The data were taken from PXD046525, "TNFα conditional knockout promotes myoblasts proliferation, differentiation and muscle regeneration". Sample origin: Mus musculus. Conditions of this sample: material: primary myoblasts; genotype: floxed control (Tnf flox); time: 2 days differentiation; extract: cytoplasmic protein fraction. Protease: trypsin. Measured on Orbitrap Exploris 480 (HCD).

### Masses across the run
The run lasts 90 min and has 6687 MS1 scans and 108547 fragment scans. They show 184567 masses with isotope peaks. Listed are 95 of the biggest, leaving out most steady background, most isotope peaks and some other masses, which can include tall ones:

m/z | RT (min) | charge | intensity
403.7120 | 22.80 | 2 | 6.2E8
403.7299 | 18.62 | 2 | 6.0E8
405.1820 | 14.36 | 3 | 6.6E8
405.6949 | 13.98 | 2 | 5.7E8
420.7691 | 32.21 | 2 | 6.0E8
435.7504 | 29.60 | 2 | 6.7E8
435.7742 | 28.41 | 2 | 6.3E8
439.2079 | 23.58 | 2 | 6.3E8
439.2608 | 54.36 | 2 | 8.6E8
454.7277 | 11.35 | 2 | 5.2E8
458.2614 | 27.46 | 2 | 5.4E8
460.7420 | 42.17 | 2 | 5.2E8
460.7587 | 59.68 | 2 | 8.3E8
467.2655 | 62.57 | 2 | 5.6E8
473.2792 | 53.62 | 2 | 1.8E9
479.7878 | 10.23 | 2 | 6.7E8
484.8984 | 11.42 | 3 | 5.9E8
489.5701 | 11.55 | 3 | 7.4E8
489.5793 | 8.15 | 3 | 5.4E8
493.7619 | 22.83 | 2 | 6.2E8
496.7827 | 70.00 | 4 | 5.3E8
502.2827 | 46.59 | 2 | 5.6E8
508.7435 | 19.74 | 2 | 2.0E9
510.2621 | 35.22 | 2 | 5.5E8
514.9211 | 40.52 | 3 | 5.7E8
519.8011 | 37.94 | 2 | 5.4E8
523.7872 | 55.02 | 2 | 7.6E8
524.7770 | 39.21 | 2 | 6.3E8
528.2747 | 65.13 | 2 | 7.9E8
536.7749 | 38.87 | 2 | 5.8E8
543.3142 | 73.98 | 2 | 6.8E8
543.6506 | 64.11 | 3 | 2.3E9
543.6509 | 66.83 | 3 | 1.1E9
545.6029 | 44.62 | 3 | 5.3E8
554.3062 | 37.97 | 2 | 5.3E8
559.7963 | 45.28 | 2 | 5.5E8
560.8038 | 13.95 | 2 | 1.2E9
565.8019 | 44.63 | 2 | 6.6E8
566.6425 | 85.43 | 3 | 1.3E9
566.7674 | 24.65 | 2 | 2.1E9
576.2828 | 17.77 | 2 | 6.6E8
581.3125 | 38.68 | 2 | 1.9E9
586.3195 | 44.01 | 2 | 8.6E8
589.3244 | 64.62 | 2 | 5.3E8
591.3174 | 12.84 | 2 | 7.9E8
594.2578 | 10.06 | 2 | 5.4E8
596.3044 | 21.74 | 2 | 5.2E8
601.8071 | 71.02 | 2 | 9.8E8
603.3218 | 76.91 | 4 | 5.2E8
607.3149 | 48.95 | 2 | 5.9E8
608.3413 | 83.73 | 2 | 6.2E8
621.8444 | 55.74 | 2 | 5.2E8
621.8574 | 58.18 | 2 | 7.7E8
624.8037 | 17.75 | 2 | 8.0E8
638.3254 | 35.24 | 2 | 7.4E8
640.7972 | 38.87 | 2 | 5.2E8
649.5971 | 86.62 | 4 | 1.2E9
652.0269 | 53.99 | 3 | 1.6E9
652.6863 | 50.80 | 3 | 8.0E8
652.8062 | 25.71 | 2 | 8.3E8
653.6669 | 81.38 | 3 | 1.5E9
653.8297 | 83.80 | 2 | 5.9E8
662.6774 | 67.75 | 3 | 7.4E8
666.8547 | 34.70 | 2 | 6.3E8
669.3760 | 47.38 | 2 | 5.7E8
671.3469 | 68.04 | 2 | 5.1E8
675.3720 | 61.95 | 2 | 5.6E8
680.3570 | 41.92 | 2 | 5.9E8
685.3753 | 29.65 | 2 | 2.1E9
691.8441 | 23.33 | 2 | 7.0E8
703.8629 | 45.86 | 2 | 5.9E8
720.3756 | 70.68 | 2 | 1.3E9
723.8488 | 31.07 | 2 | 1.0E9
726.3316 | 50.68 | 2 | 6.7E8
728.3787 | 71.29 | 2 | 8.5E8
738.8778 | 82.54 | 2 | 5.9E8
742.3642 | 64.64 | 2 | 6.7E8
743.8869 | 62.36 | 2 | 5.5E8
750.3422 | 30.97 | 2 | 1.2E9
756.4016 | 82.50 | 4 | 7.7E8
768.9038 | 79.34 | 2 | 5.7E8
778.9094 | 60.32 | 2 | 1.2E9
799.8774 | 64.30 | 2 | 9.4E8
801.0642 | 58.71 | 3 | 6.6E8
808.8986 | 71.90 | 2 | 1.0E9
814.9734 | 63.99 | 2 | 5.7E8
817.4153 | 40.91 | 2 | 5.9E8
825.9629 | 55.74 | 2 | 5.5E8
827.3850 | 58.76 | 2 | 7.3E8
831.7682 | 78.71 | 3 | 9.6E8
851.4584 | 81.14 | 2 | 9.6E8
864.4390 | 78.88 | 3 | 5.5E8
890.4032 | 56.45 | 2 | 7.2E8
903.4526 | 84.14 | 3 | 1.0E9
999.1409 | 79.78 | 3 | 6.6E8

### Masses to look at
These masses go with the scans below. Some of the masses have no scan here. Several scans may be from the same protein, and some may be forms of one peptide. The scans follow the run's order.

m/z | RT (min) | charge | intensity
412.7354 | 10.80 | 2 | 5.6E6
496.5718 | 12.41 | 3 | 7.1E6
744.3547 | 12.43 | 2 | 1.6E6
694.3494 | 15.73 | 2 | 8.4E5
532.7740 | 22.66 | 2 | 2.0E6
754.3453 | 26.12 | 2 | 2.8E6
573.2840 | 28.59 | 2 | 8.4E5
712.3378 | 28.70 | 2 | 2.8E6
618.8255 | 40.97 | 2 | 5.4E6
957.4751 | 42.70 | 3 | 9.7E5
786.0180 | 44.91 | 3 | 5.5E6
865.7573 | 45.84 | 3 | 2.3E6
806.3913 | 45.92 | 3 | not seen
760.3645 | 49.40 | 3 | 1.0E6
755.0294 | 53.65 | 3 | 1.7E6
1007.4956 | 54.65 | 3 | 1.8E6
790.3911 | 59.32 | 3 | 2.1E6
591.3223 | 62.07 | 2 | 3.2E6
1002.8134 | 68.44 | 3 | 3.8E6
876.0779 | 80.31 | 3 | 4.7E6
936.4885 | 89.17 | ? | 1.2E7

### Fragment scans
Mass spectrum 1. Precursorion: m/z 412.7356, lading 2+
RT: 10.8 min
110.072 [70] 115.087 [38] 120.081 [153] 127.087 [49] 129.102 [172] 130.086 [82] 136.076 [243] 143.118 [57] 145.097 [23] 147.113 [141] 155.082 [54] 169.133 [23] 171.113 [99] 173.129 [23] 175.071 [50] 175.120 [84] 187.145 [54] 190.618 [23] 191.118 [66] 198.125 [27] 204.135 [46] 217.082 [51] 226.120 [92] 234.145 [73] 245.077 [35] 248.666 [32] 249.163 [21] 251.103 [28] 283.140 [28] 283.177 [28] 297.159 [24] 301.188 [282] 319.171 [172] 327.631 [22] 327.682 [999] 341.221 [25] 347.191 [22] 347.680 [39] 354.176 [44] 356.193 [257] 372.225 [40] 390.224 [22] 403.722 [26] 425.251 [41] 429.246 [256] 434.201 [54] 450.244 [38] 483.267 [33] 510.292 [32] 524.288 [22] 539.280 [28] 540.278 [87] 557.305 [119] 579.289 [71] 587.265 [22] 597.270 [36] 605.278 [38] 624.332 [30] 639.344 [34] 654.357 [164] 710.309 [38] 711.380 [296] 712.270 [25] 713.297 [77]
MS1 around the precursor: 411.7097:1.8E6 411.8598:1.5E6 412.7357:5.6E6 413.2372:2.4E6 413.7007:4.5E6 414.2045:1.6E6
Best match: LGPQGAPGK - toss-up; or IGPQGAPGK - toss-up
Mass alone cannot separate the I and L versions.
Peak assignments (top candidate): y7^2+ 327.682; y8 711.380; y3 301.188; y8^2+ 356.193; y5 429.246; y1-18 129.102; y7-17^2+ 319.171; y7 654.357; y1 147.113; y6 557.305; b2 171.113; int(PQ) 226.120; y6-17 540.278; y1-17 130.086; a2 143.118; int(GP) 155.082; int(GP-28) 127.087; y2 204.135; int(PQGA) 354.176; y4 372.225; y8-17^2+ 347.680; int(GPQ) 283.140; y3-18 283.177; int(PQ-28) 198.125; b6 524.288

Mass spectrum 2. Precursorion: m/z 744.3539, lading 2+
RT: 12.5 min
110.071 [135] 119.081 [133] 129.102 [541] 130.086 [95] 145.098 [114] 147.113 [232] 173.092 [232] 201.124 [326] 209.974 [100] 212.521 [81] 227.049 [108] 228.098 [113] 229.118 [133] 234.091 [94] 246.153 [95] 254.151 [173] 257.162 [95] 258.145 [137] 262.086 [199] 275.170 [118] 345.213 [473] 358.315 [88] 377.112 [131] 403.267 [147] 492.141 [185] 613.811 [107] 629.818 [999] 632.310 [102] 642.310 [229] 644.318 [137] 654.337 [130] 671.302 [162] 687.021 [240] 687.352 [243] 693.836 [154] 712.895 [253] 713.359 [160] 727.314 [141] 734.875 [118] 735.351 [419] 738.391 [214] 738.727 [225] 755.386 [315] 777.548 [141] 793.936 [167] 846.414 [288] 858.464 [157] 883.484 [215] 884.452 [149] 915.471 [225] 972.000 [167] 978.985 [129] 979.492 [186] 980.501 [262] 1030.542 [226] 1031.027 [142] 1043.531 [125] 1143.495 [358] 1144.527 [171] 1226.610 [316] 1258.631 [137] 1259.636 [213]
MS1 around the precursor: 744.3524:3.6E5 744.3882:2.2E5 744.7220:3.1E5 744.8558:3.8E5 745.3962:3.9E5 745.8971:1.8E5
Best match: TC[Carbamidomethyl]DDLKLC[Carbamidomethyl]HPTK - near certain
Peak assignments: y1-18 129.102; y3 345.213; p-18^2+ 735.351; b9 1143.495; y10 1226.610; y6 755.386; b7 846.414; y1 147.113; y5 642.310; y7 883.484; b2 262.086; b4 492.141; b11^2+ 671.302; y11^2+ 693.836; H immonium 110.071; b3 377.112; y10^2+ 613.811; y1-17 130.086; a2 234.091

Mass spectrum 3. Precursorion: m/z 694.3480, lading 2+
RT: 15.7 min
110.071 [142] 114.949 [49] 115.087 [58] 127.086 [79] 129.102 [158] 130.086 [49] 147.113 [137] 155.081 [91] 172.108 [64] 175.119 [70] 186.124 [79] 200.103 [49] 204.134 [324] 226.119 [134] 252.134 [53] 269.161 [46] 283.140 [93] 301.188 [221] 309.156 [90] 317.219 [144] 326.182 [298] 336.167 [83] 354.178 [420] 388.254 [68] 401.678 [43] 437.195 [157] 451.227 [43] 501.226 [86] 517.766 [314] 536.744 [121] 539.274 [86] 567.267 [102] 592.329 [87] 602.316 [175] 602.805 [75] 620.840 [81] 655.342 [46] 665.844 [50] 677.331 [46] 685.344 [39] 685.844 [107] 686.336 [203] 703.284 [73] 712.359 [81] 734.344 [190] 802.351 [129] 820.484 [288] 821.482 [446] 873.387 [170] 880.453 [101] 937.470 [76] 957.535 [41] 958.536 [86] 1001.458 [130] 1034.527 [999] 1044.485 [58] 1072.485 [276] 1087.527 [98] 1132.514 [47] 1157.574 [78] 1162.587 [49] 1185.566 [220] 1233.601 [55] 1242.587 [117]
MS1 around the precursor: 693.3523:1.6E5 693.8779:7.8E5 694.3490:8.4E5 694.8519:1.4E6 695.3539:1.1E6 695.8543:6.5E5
Best match: GPAGAPGPAGPAGEPGK - very likely
Peak assignments: y12 1034.527; b5 354.178; y2 204.134; y12^2+ 517.766; a5 326.182; y3 301.188; y1-18 129.102; y1 147.113; b3 226.119; p-17^2+ 685.844; y10 880.453; b14 1087.527; b4 283.140; b2 155.081; b5-18 336.167; y8 712.359; y2-18 186.124; a2 127.086; y11 937.470; int(PGP) 252.134; y16^2+ 665.844; y1-17 130.086; int(AGA) 200.103; y14 1162.587; y7 655.342; b6 451.227; p-18^2+ 685.344

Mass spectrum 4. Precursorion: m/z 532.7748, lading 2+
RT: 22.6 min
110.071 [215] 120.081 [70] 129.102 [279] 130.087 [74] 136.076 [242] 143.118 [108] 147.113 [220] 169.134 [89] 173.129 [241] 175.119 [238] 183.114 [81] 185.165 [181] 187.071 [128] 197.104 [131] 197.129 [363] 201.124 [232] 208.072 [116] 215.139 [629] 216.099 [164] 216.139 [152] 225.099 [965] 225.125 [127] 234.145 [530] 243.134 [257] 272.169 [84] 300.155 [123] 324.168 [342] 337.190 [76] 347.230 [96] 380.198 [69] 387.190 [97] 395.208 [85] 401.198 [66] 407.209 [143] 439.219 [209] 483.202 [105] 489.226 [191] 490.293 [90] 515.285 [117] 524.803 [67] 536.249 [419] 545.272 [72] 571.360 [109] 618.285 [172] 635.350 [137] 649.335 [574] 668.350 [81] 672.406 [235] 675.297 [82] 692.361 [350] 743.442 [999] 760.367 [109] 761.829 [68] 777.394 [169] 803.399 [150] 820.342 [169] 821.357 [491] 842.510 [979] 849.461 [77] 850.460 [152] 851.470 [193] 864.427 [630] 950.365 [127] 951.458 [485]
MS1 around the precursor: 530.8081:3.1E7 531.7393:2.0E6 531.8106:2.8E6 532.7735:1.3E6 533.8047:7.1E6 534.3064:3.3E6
Best match: LSSQIETMR - near certain
Peak assignments: y7 864.427; y5 649.335; y8 951.458; y4 536.249; a2 173.129; y1 175.119; b2 201.124; y6 777.394; y3 407.209; y6-17 760.367; b2-18 183.114; y6-18^2+ 380.198

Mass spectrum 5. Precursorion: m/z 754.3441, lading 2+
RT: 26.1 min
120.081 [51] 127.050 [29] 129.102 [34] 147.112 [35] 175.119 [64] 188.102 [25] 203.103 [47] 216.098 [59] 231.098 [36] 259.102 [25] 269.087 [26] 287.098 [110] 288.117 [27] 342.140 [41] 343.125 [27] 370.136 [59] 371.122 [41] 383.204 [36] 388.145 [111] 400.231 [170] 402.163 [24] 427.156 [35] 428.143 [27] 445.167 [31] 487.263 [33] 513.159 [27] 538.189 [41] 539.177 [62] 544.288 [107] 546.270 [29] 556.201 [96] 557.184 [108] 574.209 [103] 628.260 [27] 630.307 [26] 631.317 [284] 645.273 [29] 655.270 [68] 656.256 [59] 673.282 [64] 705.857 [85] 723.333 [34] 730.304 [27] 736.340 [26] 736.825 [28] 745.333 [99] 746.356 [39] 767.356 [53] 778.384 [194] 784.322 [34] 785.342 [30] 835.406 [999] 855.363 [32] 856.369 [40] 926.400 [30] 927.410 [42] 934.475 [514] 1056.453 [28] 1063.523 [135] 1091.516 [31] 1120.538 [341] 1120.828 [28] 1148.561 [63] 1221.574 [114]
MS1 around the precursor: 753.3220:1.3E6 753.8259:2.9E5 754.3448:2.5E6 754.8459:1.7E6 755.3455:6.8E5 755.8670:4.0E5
Best match: N[Deamidated]GNTGEVGFSGSPGAR - likely; or NGN[Deamidated]TGEVGFSGSPGAR - long shot
Too few site-determining ions to place the modification firmly.
Peak assignments (top candidate): y9 835.406; y10 934.475; y12 1120.538; y7 631.317; y8 778.384; y4 400.231; y11 1063.523; b4 388.145; b3 287.098; b6-17 557.184; y6 544.288; b6 574.209; p-18^2+ 745.333; b6-18 556.201; b7-18 655.270; b7 673.282; y1 175.119; int(NT) 216.098; b7-17 656.256; b4-18 370.136; F immonium 120.081; b4-17 371.122; y4-17 383.204; b5-18 427.156; y5 487.263; b5 445.167; b5-17 428.143; b8 730.304; int(TGE) 288.117; b3-18 269.087; a3 259.102; int(NT-28) 188.102; int(NTGE) 402.163

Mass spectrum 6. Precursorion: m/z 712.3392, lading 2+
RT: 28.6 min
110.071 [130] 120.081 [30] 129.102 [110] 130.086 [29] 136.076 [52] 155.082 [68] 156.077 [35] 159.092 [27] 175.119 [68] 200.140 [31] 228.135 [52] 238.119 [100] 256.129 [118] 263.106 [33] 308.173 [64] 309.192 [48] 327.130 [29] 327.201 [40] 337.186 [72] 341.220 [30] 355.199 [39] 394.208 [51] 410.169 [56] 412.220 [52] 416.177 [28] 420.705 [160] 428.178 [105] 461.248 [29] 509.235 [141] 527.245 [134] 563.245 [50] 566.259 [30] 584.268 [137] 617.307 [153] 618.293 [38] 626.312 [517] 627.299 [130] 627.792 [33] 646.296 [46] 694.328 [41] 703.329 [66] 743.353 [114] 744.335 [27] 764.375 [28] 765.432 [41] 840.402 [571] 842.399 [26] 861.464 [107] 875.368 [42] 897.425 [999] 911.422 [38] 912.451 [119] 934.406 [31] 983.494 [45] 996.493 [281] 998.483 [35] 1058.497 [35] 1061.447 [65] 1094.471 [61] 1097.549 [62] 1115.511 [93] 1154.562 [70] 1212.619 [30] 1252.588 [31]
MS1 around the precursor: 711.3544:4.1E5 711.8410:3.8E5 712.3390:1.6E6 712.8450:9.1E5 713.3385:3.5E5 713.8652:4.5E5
Best match: GDPGTVGPPGPMGER - near certain
Peak assignments: y9 897.425; y8 840.402; y13^2+ 626.312; y10 996.493; y8^2+ 420.705; y13-18^2+ 617.307; b6-18 509.235; b7 584.268; b6 527.245; int(PGT) 256.129; y7 743.353; b5 428.178; int(PGT-18) 238.119; y12 1154.562; int(PG) 155.082; y1 175.119; p-18^2+ 703.329; y11 1097.549; b5-18 410.169; int(PGTVG) 412.220; y6 646.296; int(PGTV) 355.199; b7-18 566.259; b4 327.130

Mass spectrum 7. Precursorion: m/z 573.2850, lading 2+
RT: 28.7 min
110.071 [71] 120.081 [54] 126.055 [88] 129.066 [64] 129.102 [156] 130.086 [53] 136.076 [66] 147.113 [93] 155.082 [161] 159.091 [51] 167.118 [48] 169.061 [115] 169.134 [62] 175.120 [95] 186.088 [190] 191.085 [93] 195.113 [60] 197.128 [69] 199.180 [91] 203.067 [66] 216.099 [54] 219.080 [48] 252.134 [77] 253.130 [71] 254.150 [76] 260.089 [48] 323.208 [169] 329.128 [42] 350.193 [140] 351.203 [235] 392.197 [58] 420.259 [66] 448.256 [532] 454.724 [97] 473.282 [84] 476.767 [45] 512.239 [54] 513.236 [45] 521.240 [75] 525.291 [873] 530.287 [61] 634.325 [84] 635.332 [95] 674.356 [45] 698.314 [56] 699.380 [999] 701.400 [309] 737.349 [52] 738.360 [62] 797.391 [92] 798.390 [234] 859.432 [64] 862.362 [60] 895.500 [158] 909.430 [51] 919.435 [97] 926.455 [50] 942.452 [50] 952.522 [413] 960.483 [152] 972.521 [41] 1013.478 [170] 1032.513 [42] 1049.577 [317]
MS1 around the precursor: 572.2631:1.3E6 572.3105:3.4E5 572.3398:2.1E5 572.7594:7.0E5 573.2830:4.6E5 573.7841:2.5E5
Best match: GQSGDPGVPGFK - very likely
Peak assignments: y4 448.256; y7 701.400; y3 351.203; b2 186.088; y1-18 129.102; y10 960.483; b2-17 169.061; y1 147.113; int(PGV) 254.150; b8 698.314; F immonium 120.081; y1-17 130.086; int(SGD) 260.089
Further peaks fit a co-eluting peptide: MSQYLENMK [z=2] - b2 219.080; y3 392.197; y4 521.240; y5 634.325; y6 797.391

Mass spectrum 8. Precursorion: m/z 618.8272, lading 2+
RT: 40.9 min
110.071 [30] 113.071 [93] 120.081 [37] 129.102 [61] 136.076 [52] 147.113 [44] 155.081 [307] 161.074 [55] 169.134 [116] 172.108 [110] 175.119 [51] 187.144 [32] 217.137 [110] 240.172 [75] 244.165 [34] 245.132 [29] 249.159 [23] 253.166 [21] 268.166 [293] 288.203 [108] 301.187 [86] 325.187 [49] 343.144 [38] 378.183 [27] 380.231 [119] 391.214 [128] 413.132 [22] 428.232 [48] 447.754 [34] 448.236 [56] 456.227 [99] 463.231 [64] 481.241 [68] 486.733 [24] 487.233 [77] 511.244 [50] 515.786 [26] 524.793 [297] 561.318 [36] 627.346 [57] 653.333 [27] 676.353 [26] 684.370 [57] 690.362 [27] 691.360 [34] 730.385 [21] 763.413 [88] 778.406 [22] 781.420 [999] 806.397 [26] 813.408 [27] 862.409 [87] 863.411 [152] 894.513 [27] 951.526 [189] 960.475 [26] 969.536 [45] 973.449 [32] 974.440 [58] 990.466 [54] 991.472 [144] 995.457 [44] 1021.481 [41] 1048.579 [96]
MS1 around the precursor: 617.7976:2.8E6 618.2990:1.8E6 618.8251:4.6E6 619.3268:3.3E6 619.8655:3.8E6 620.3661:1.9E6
Best match: GMPGLPGPAGTPGK - near certain
Peak assignments: y9 781.420; int(PG) 155.081; y12^2+ 524.793; int(PGL) 268.166; y11 951.526; y9^2+ 391.214; b5 456.227; y12 1048.579; y9-18 763.413; y3 301.187; int(PGPAGT) 481.241; y1-18 129.102; y8 684.370; y7 627.346; a2 161.074; int(GLPG) 325.187; a5 428.232; y1 147.113; b4 343.144; y10^2+ 447.754; y12-18^2+ 515.786
Further peaks fit a co-eluting peptide: LMQGDEIC[Carbamidomethyl]LR [z=2] - y1 175.119; b2 245.132; y2 288.203; y3 448.236; y4 561.318; y5 690.362; y7 862.409; y8 990.466

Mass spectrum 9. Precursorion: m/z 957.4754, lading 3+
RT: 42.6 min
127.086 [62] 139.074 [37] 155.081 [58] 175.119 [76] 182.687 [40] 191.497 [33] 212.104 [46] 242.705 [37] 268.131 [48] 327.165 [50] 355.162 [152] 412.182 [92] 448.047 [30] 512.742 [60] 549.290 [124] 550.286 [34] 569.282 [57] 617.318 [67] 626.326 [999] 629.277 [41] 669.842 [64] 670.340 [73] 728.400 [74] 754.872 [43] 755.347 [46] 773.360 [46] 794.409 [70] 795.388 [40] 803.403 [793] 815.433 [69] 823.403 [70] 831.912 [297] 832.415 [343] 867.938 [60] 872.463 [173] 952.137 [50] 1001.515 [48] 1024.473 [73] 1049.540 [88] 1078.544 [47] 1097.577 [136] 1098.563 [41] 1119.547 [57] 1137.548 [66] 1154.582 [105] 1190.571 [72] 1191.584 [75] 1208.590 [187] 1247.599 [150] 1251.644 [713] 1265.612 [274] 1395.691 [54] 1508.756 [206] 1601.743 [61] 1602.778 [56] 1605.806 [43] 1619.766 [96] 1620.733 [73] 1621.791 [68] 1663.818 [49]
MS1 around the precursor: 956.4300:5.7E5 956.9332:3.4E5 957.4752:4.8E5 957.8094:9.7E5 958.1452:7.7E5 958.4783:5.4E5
Best match: GPTGSAGTSGPPGLAGPP[Oxidation]GSPGPQGSTGPQGIR - very likely
Peak assignments: y13^2+ 626.326; y17^2+ 803.403; y13 1251.644; y18^2+ iso1 832.415; y18^2+ 831.912; b16 1265.612; y16 1508.756; b15 1208.590; y9 872.463; int(PP[Oxidation]GS) 355.162; b16-18 1247.599; y11 1097.577; y11^2+ 549.290; y12 1154.582; b20 1619.766; int(P[Oxidation]GSPG) 412.182; y23^2+ 1049.540; y1 175.119; y27-18^2+ 1191.584; y7 728.400; b13 1024.473; y14^2+ iso1 670.340; b15-18 1190.571; y17-18^2+ 794.409; y18-17^2+ 823.403; y8 815.433; y13-18^2+ 617.318; b14 1137.548; y14^2+ 669.842; a2 127.086; b20-18 1601.743; b2 155.081; b14-18 1119.547; y12-17^2+ 569.282; y15 1395.691; int(GPP[Oxidation]) 268.131; y17 1605.806; y16^2+ 754.872; b8 629.277

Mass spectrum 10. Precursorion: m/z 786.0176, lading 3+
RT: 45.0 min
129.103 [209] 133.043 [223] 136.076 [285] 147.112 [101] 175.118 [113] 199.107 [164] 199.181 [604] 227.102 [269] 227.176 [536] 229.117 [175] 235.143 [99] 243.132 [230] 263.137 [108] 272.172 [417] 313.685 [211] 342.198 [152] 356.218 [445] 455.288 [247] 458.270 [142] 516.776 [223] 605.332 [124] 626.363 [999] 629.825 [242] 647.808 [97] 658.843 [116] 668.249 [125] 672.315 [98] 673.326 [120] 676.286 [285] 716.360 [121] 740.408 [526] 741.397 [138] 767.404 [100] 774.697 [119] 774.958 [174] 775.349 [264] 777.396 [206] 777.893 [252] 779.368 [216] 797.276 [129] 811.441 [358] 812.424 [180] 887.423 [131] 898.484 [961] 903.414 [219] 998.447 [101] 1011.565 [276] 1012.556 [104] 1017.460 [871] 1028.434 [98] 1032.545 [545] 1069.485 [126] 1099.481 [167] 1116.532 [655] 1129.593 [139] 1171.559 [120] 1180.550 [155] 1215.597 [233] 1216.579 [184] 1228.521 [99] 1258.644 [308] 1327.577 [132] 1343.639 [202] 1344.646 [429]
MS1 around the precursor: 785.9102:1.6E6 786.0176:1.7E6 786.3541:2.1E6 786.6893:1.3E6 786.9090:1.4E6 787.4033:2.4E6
Best match: VYC[Carbamidomethyl]NMETGETC[Carbamidomethyl]ISANPASVPR - near certain
Peak assignments: y6 626.363; y9 898.484; y7 740.408; y2 272.172; y8 811.441; Y immonium 136.076; y10 1011.565; C(cam) immonium 133.043; y6^2+ 313.685; y4 458.270; b5 668.249; y1 175.118; b2 263.137; a2 235.143
Further peaks fit a co-eluting peptide: ILEVVNQVQDEER [z=2] - b2 227.176; b3 356.218; b4 455.288; y5 676.286; y7 903.414; y8 1017.460; y9 1116.532; y10 1215.597; y11 1344.646

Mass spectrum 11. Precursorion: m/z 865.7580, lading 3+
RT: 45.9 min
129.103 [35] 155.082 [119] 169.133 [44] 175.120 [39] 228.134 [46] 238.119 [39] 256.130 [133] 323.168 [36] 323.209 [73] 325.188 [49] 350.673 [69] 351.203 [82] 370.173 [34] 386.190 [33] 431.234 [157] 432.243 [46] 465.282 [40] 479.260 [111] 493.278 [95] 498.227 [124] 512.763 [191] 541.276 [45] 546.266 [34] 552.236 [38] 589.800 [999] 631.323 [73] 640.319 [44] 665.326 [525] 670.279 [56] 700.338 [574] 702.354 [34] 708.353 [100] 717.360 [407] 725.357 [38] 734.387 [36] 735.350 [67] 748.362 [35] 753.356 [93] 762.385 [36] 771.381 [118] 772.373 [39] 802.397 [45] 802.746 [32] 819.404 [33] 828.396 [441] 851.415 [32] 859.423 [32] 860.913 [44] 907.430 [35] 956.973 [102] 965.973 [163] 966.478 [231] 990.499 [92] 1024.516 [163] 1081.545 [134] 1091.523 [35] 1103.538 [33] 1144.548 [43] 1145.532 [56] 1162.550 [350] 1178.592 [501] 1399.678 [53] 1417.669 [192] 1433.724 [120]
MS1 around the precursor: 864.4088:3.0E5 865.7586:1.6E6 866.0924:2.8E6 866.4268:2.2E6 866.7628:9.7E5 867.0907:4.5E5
Best match: GDPGPAGLPGSQGAPGTPGPVGAPGDAGQR - near certain
Peak assignments: y13^2+ 589.800; y7 700.338; b8 665.326; y13 1178.592; y9 828.396; y16^2+ 717.360; b14 1162.550; y22^2+ iso1 966.478; b17 1417.669; y11^2+ 512.763; y22^2+ 965.973; y11 1024.516; y4 431.234; y12 1081.545; int(PGT) 256.130; y16 1433.724; int(PG) 155.082; y8 771.381; int(PGPVGA) 479.260; y22-18^2+ 956.973; y16-18^2+ 708.353; int(PGPAGL) 493.278; y8-18 753.356; int(PGPV) 351.203; y14-18^2+ 631.323; y7^2+ 350.673; b14-17 1145.532; b17-18 1399.678; int(GLPG) 325.188; int(VGA) 228.134; y12^2+ 541.276; y14^2+ 640.319; b14-18 1144.548; y18-18^2+ 772.373; y1 175.120; int(PGT-18) 238.119; b7 552.236; b9 762.385; a9 734.387; b13 1091.523; int(PGSQ) 370.173; y5 546.266; b10 819.404; y8^2+ 386.190

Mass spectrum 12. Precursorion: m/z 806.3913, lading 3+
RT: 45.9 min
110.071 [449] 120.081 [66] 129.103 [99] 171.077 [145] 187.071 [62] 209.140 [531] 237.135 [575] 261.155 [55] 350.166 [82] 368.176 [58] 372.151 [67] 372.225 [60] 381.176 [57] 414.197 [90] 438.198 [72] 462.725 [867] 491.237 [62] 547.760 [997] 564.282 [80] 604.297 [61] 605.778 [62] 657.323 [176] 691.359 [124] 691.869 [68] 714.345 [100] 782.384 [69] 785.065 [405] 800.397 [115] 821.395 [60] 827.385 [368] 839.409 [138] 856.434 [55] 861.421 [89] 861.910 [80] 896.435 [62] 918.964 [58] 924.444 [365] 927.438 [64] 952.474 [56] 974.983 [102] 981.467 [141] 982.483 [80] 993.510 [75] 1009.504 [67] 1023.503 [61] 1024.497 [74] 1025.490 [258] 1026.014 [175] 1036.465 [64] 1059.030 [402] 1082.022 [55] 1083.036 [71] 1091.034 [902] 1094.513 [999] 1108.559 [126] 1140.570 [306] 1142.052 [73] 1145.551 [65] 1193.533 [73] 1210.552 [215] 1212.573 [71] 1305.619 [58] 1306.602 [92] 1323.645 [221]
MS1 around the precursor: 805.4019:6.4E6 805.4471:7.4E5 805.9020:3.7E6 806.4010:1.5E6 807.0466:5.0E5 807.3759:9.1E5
Best match: GEQGPPGPTGFQGLP[Oxidation]GPP[Oxidation]GPP[Oxidation]GEGGK - long shot
Peak assignments: y12 1094.513; y12^2+ 547.760; y10^2+ 462.725; y9 827.385; y10 924.444; b14 1323.645; b13 1210.552; y7 657.323; int(P[Oxidation]G) 171.077; y11 981.467; y21^2+ 974.983; y8 714.345; y1-18 129.103; b14-17 1306.602; y9^2+ 414.197; b13-17 1193.533; int(P[Oxidation]GPP[Oxidation]G) 438.198; b4 372.151; F immonium 120.081; b2 187.071; y11^2+ 491.237; y22^2+ 1023.503; y13^2+ 604.297; b9 821.395; b14-18 1305.619; int(P[Oxidation]GPP[Oxidation]) 381.176; y3 261.155

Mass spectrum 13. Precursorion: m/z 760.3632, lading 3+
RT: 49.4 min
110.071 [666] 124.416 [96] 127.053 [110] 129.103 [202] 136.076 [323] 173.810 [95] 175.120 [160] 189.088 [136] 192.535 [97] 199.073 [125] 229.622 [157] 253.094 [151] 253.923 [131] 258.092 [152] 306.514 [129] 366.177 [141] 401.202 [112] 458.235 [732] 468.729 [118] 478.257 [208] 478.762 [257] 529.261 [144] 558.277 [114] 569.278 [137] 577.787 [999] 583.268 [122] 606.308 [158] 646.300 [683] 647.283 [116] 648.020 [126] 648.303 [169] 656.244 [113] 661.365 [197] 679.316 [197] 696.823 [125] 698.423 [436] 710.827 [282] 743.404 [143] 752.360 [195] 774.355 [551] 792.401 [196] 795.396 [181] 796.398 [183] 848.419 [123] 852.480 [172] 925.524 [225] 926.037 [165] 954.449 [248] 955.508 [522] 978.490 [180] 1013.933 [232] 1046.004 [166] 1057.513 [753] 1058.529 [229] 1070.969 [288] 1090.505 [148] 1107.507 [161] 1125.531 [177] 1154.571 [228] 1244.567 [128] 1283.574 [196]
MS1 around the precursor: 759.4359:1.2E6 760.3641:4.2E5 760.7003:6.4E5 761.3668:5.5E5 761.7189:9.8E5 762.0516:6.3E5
Best match: GNPGPTGTIGDTGPP[Oxidation]GLQGMPGER - very likely
Peak assignments: y11^2+ 577.787; y10 1057.513; y4 458.235; y6 646.300; y7 774.355; y11 1154.571; b9 iso1 796.398; b9 795.396; b13 1125.531; y13-17^2+ 648.303; y22-17^2+ 1046.004; b13-18 1107.507; y1 175.120; y4^2+ 229.622; y10^2+ 529.261; int(NPGP) 366.177; y11-17^2+ 569.278

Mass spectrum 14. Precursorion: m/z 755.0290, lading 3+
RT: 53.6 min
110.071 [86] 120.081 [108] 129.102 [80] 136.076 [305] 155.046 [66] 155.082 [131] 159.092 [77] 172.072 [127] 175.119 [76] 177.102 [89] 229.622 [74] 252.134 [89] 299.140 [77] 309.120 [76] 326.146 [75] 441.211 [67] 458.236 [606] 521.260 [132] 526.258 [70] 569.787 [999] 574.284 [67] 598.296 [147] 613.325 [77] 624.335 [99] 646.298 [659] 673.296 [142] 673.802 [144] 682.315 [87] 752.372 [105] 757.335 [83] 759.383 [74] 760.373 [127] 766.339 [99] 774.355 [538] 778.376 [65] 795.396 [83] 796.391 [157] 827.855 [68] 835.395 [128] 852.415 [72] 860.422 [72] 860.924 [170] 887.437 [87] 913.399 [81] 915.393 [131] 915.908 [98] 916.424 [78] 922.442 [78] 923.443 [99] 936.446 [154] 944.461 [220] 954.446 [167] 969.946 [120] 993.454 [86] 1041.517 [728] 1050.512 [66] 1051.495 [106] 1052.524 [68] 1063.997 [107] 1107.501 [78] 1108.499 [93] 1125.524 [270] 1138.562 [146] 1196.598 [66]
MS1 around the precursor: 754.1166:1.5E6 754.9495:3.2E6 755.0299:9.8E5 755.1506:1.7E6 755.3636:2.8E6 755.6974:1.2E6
Compared with scan 13, this peptide measures about 16.00 Da lighter. Shared peaks include that scan's b9, b13, y1, y4, y4^2+, y6 and y7. Shifted by that mass, divided by the ion's charge: that scan's y10 to 1041.517, y10^2+ to 521.260, y11 to 1138.562, y11^2+ to 569.787.
Best match: GNPGPTGTIGDTGPPGLQGMPGER - near certain
Peak assignments: y11^2+ 569.787; y10 1041.517; y6 646.298; y4 458.236; y7 774.355; b13 1125.524; y9 944.461; y12^2+ 598.296; y11 1138.562; y10^2+ 521.260; int(PG) 155.082; b10-17 835.395; b2 172.072; b13-17 1108.499; int(PGP) 252.134; y8 887.437; b8 682.315; y7-17 757.335; b9 795.396; b13-18 1107.501; b4-17 309.120; y1 175.119; b4 326.146; y4^2+ 229.622; b10 852.415; y4-17 441.211; b2-17 155.046; b9-17 778.376

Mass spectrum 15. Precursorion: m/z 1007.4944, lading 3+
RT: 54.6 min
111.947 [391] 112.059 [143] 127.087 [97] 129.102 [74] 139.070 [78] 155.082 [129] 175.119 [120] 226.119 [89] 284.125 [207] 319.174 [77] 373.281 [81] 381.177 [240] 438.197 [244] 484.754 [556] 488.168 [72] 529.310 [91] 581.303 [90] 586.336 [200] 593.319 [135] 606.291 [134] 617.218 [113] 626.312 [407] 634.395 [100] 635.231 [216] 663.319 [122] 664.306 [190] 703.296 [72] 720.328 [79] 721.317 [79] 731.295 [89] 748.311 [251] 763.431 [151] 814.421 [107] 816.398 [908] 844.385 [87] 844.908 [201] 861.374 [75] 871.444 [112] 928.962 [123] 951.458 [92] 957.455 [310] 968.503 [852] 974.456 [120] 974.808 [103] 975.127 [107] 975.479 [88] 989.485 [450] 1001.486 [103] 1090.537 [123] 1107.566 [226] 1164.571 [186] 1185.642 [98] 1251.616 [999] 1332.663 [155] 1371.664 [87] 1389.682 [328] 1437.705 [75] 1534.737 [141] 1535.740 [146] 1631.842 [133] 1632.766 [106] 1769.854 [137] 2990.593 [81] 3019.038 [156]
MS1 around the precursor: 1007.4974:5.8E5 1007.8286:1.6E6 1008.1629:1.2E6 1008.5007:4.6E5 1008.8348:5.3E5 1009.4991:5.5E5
Best match: GPQGLQGQQGGVGPAGPPGEPGEPGPMGPIGSR - near certain
Peak assignments: y13 1251.616; y17^2+ 816.398; y10 968.503; y10^2+ 484.754; y13^2+ 626.312; b16 1389.682; y21^2+ 957.455; int(PGEPG) 438.197; int(PPGE) 381.177; b12 1107.566; int(PGE) 284.125; y18^2+ 844.908; y6 586.336; b13 1164.571; b15 1332.663; y16 iso1 1535.740; y16 1534.737; b20 1769.854; b2 155.082; y20^2+ 928.962; b12-17 1090.537; y1 175.119; y9 871.444; y8 814.421; p-18^3+ 1001.486; a2 127.087; b10 951.458; y5 529.310; b6 581.303; int(PQ) 226.119; b16-18 1371.664; y3 319.174; y15 1437.705

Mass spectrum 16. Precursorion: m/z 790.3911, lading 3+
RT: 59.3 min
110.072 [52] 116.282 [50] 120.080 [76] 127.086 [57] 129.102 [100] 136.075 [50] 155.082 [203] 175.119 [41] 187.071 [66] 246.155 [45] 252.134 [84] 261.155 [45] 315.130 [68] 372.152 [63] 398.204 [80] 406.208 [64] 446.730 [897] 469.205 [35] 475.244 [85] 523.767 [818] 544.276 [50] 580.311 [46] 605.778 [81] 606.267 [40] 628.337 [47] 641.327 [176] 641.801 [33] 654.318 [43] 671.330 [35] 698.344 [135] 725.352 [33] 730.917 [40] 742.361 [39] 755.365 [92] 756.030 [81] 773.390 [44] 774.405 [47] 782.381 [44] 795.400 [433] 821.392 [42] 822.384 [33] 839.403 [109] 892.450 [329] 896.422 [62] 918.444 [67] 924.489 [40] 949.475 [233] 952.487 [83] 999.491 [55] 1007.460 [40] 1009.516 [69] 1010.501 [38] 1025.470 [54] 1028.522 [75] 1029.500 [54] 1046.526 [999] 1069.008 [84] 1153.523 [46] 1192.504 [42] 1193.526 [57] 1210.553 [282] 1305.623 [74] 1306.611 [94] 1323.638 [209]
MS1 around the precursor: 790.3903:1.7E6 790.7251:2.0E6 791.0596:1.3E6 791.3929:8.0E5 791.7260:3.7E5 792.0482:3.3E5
Best match: GEQGPPGPTGFQGLPGPPGPPGEGGK - near certain
Peak assignments: y12 1046.526; y10^2+ 446.730; y12^2+ 523.767; y9 795.400; y10 892.450; b13 1210.553; y11 949.475; b14 1323.638; int(GP) 155.082; y7 641.327; y8 698.344; y1-18 129.102; b14-17 1306.611; y11^2+ 475.244; int(GPP) 252.134; y9^2+ 398.204; F immonium 120.080; y12-18 1028.522; b14-18 1305.623; b3 315.130; b2 187.071; int(PGPPG) 406.208; b4 372.152; b13-17 1193.526; int(GP-28) 127.086; b11 1025.470; y12-17 1029.500; y6 544.276; y13^2+ 580.311; b12 1153.523; y3 261.155; b9 821.392; b11-18 1007.460; b5 469.205

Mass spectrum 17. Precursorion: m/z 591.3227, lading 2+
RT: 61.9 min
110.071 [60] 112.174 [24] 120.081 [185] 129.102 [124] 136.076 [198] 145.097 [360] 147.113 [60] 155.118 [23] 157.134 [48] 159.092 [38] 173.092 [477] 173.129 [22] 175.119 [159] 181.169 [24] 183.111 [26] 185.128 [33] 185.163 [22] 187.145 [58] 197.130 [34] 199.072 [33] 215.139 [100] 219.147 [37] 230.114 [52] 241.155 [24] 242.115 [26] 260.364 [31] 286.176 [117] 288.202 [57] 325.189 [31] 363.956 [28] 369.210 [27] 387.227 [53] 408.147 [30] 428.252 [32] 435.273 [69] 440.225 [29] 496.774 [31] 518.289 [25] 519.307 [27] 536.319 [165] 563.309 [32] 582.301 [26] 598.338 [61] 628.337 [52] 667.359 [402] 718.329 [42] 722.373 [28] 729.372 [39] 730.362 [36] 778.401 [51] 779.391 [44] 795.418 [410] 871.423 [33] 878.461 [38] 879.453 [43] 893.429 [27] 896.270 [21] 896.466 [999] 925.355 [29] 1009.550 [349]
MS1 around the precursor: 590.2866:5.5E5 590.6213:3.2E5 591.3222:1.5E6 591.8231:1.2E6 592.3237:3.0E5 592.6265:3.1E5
Best match: TAITQMTFLR - near certain
Peak assignments: y7 896.466; b2 173.092; y6 795.418; y5 667.359; a2 145.097; y8 1009.550; F immonium 120.081; y4 536.319; y1 175.119; b3 286.176; int(IT) 215.139; y3 435.273; int(IT-28) 187.145; y2 288.202; b4 387.227; int(TQ) 230.114; int(AI-28) 157.134; y7-18 878.461; int(IT-18) 197.130; int(AI) 185.128; y7-17^2+ 440.225; b4-18 369.210

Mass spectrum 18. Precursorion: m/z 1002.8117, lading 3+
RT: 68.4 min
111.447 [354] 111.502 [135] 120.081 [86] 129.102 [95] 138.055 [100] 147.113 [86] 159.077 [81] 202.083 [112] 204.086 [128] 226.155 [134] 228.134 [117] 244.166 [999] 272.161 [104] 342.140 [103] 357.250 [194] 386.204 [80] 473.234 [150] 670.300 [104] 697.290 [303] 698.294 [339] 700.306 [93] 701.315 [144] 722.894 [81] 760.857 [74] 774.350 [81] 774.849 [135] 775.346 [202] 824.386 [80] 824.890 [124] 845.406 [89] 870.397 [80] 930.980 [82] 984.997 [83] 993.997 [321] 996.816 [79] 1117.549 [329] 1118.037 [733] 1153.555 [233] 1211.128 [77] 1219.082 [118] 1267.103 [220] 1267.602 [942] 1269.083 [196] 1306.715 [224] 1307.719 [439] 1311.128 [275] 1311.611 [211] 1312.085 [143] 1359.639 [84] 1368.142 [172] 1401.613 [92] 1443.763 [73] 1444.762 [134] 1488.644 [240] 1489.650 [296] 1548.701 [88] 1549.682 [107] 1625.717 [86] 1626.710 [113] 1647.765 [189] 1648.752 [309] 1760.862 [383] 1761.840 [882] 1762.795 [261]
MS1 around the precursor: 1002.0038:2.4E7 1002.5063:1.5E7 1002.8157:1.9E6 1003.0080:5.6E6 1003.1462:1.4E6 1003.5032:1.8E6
Best match: SAINSPMAPALVDIHPEDTQLEEN[Deamidated]EER - likely; or SAINSPMAPALVDIHPEDTQ[Deamidated]LEENEER - long shot
Too few site-determining ions to place the modification firmly.
Peak assignments (top candidate): a3 244.166; y22^2+ 1267.602; y19^2+ 1118.037; y12 1489.650; y23^2+ 1311.128; y20^2+ 1153.555; y24^2+ 1368.142; b5 473.234; y21^2+ 1219.082; y13 1626.710; b3 272.161; y24-17^2+ 1359.639; b2 159.077; y14^2+ 870.397; b4 386.204; p-18^3+ 996.816

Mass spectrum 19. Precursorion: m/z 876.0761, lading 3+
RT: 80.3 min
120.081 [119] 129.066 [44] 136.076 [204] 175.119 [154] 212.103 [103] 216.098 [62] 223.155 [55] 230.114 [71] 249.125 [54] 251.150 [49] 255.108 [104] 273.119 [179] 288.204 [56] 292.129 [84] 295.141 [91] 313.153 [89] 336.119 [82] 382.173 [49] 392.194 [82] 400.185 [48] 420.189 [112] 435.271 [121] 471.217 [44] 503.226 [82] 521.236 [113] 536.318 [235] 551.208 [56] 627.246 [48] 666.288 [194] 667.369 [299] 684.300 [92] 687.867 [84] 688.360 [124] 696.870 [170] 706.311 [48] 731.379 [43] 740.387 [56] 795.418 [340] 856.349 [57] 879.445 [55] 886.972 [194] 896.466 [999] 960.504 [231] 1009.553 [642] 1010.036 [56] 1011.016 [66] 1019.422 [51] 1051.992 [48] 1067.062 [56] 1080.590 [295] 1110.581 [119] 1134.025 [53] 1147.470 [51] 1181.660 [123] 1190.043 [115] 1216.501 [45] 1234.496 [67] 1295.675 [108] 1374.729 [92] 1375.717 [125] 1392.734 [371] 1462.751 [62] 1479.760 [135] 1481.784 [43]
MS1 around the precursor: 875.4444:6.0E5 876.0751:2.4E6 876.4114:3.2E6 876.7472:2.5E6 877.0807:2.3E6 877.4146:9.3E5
Relative to scan 17, this peptide measures about 1444.58 Da heavier. The peaks in common include scan 17's y1, y2, y3, y4, y6, y7 and y8.
Best match: GSQFTYGDYQSPNTAITQMTFLR - very likely
Peak assignments: y7 896.466; y8 1009.553; y12 1392.734; y6 795.418; y9 1080.590; y4 536.318; Y immonium 136.076; b6-18 666.288; b3 273.119; y12^2+ 696.870; y1 175.119; y13 1479.760; y12-17 1375.717; y12-17^2+ 688.360; y3 435.271; F immonium 120.081; b5 521.236; b4 420.189; y11 1295.675; b3-18 255.108; int(PN) 212.103; b6 684.300; y12-18 1374.729; int(QSP-18) 295.141; int(QSP) 313.153; y12-18^2+ 687.867; int(YQ) 292.129; int(YGD) 336.119; b5-18 503.226; a4 392.194; int(TQ) 230.114; b11 1234.496; int(SQ) 216.098; y13-17 1462.751; b8 856.349; y13^2+ 740.387; y2 288.204; y7-17 879.445; int(FT) 249.125; b10 1147.470; b9 1019.422; int(SPNT) 400.185; b11-18 1216.501; y13-18^2+ 731.379

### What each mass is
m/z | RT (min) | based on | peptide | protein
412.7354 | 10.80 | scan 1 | LGPQGAPGK (I or L uncertain) | Col5a2 (or a close relative)
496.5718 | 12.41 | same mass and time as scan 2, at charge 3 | TC[Carbamidomethyl]DDLKLC[Carbamidomethyl]HPTK | Col5a2
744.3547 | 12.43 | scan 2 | TC[Carbamidomethyl]DDLKLC[Carbamidomethyl]HPTK | Col5a2
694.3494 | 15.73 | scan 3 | GPAGAPGPAGPAGEPGK | Col5a2
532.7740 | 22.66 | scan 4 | LSSQIETMR | Col5a2
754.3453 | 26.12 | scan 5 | N[Deamidated]GNTGEVGFSGSPGAR (site uncertain) | Col5a2
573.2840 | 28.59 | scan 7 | GQSGDPGVPGFK | Col5a2
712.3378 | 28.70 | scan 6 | GDPGTVGPPGPMGER | Col5a2
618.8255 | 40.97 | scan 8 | GMPGLPGPAGTPGK | Col5a2
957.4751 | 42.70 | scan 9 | GPTGSAGTSGPPGLAGPP[Oxidation]GSPGPQGSTGPQGIR | Col5a2
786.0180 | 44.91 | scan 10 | VYC[Carbamidomethyl]NMETGETC[Carbamidomethyl]ISANPASVPR | Col5a2
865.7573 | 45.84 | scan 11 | GDPGPAGLPGSQGAPGTPGPVGAPGDAGQR | Col5a2
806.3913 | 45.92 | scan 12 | GEQGPPGPTGFQGLP[Oxidation]GPP[Oxidation]GPP[Oxidation]GEGGK (only a guess) | Col5a2, if the peptide is right
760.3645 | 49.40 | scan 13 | GNPGPTGTIGDTGPP[Oxidation]GLQGMPGER | Col5a2
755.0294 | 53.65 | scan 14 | GNPGPTGTIGDTGPPGLQGMPGER | Col5a2
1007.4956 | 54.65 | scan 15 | GPQGLQGQQGGVGPAGPPGEPGEPGPMGPIGSR | Col5a2
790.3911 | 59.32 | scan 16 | GEQGPPGPTGFQGLPGPPGPPGEGGK | Col5a2
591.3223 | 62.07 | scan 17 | TAITQMTFLR | Col5a2
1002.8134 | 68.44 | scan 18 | SAINSPMAPALVDIHPEDTQLEEN[Deamidated]EER (site uncertain) | Parvb
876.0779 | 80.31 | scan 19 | GSQFTYGDYQSPNTAITQMTFLR | Col5a2
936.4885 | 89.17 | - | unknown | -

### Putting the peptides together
- Scans 1, 2, 3, 4, 5, 6, 7, 8, 9, 10, 11, 13, 14, 15, 16, 17 and 19: 16 peptides of Collagen alpha-2(V) chain (Col5a2, Q3U962). These scans cover residues 220-252, 270-285, 345-353, 430-474, 505-519, 664-689, 742-765, 919-935, 1003-1016, 1069-1098, 1273-1281, 1293-1304, 1324-1344 and 1367-1389 of its 1497 residues. 1 of the peptides could also come from a close relative. Scan 12 may belong here too.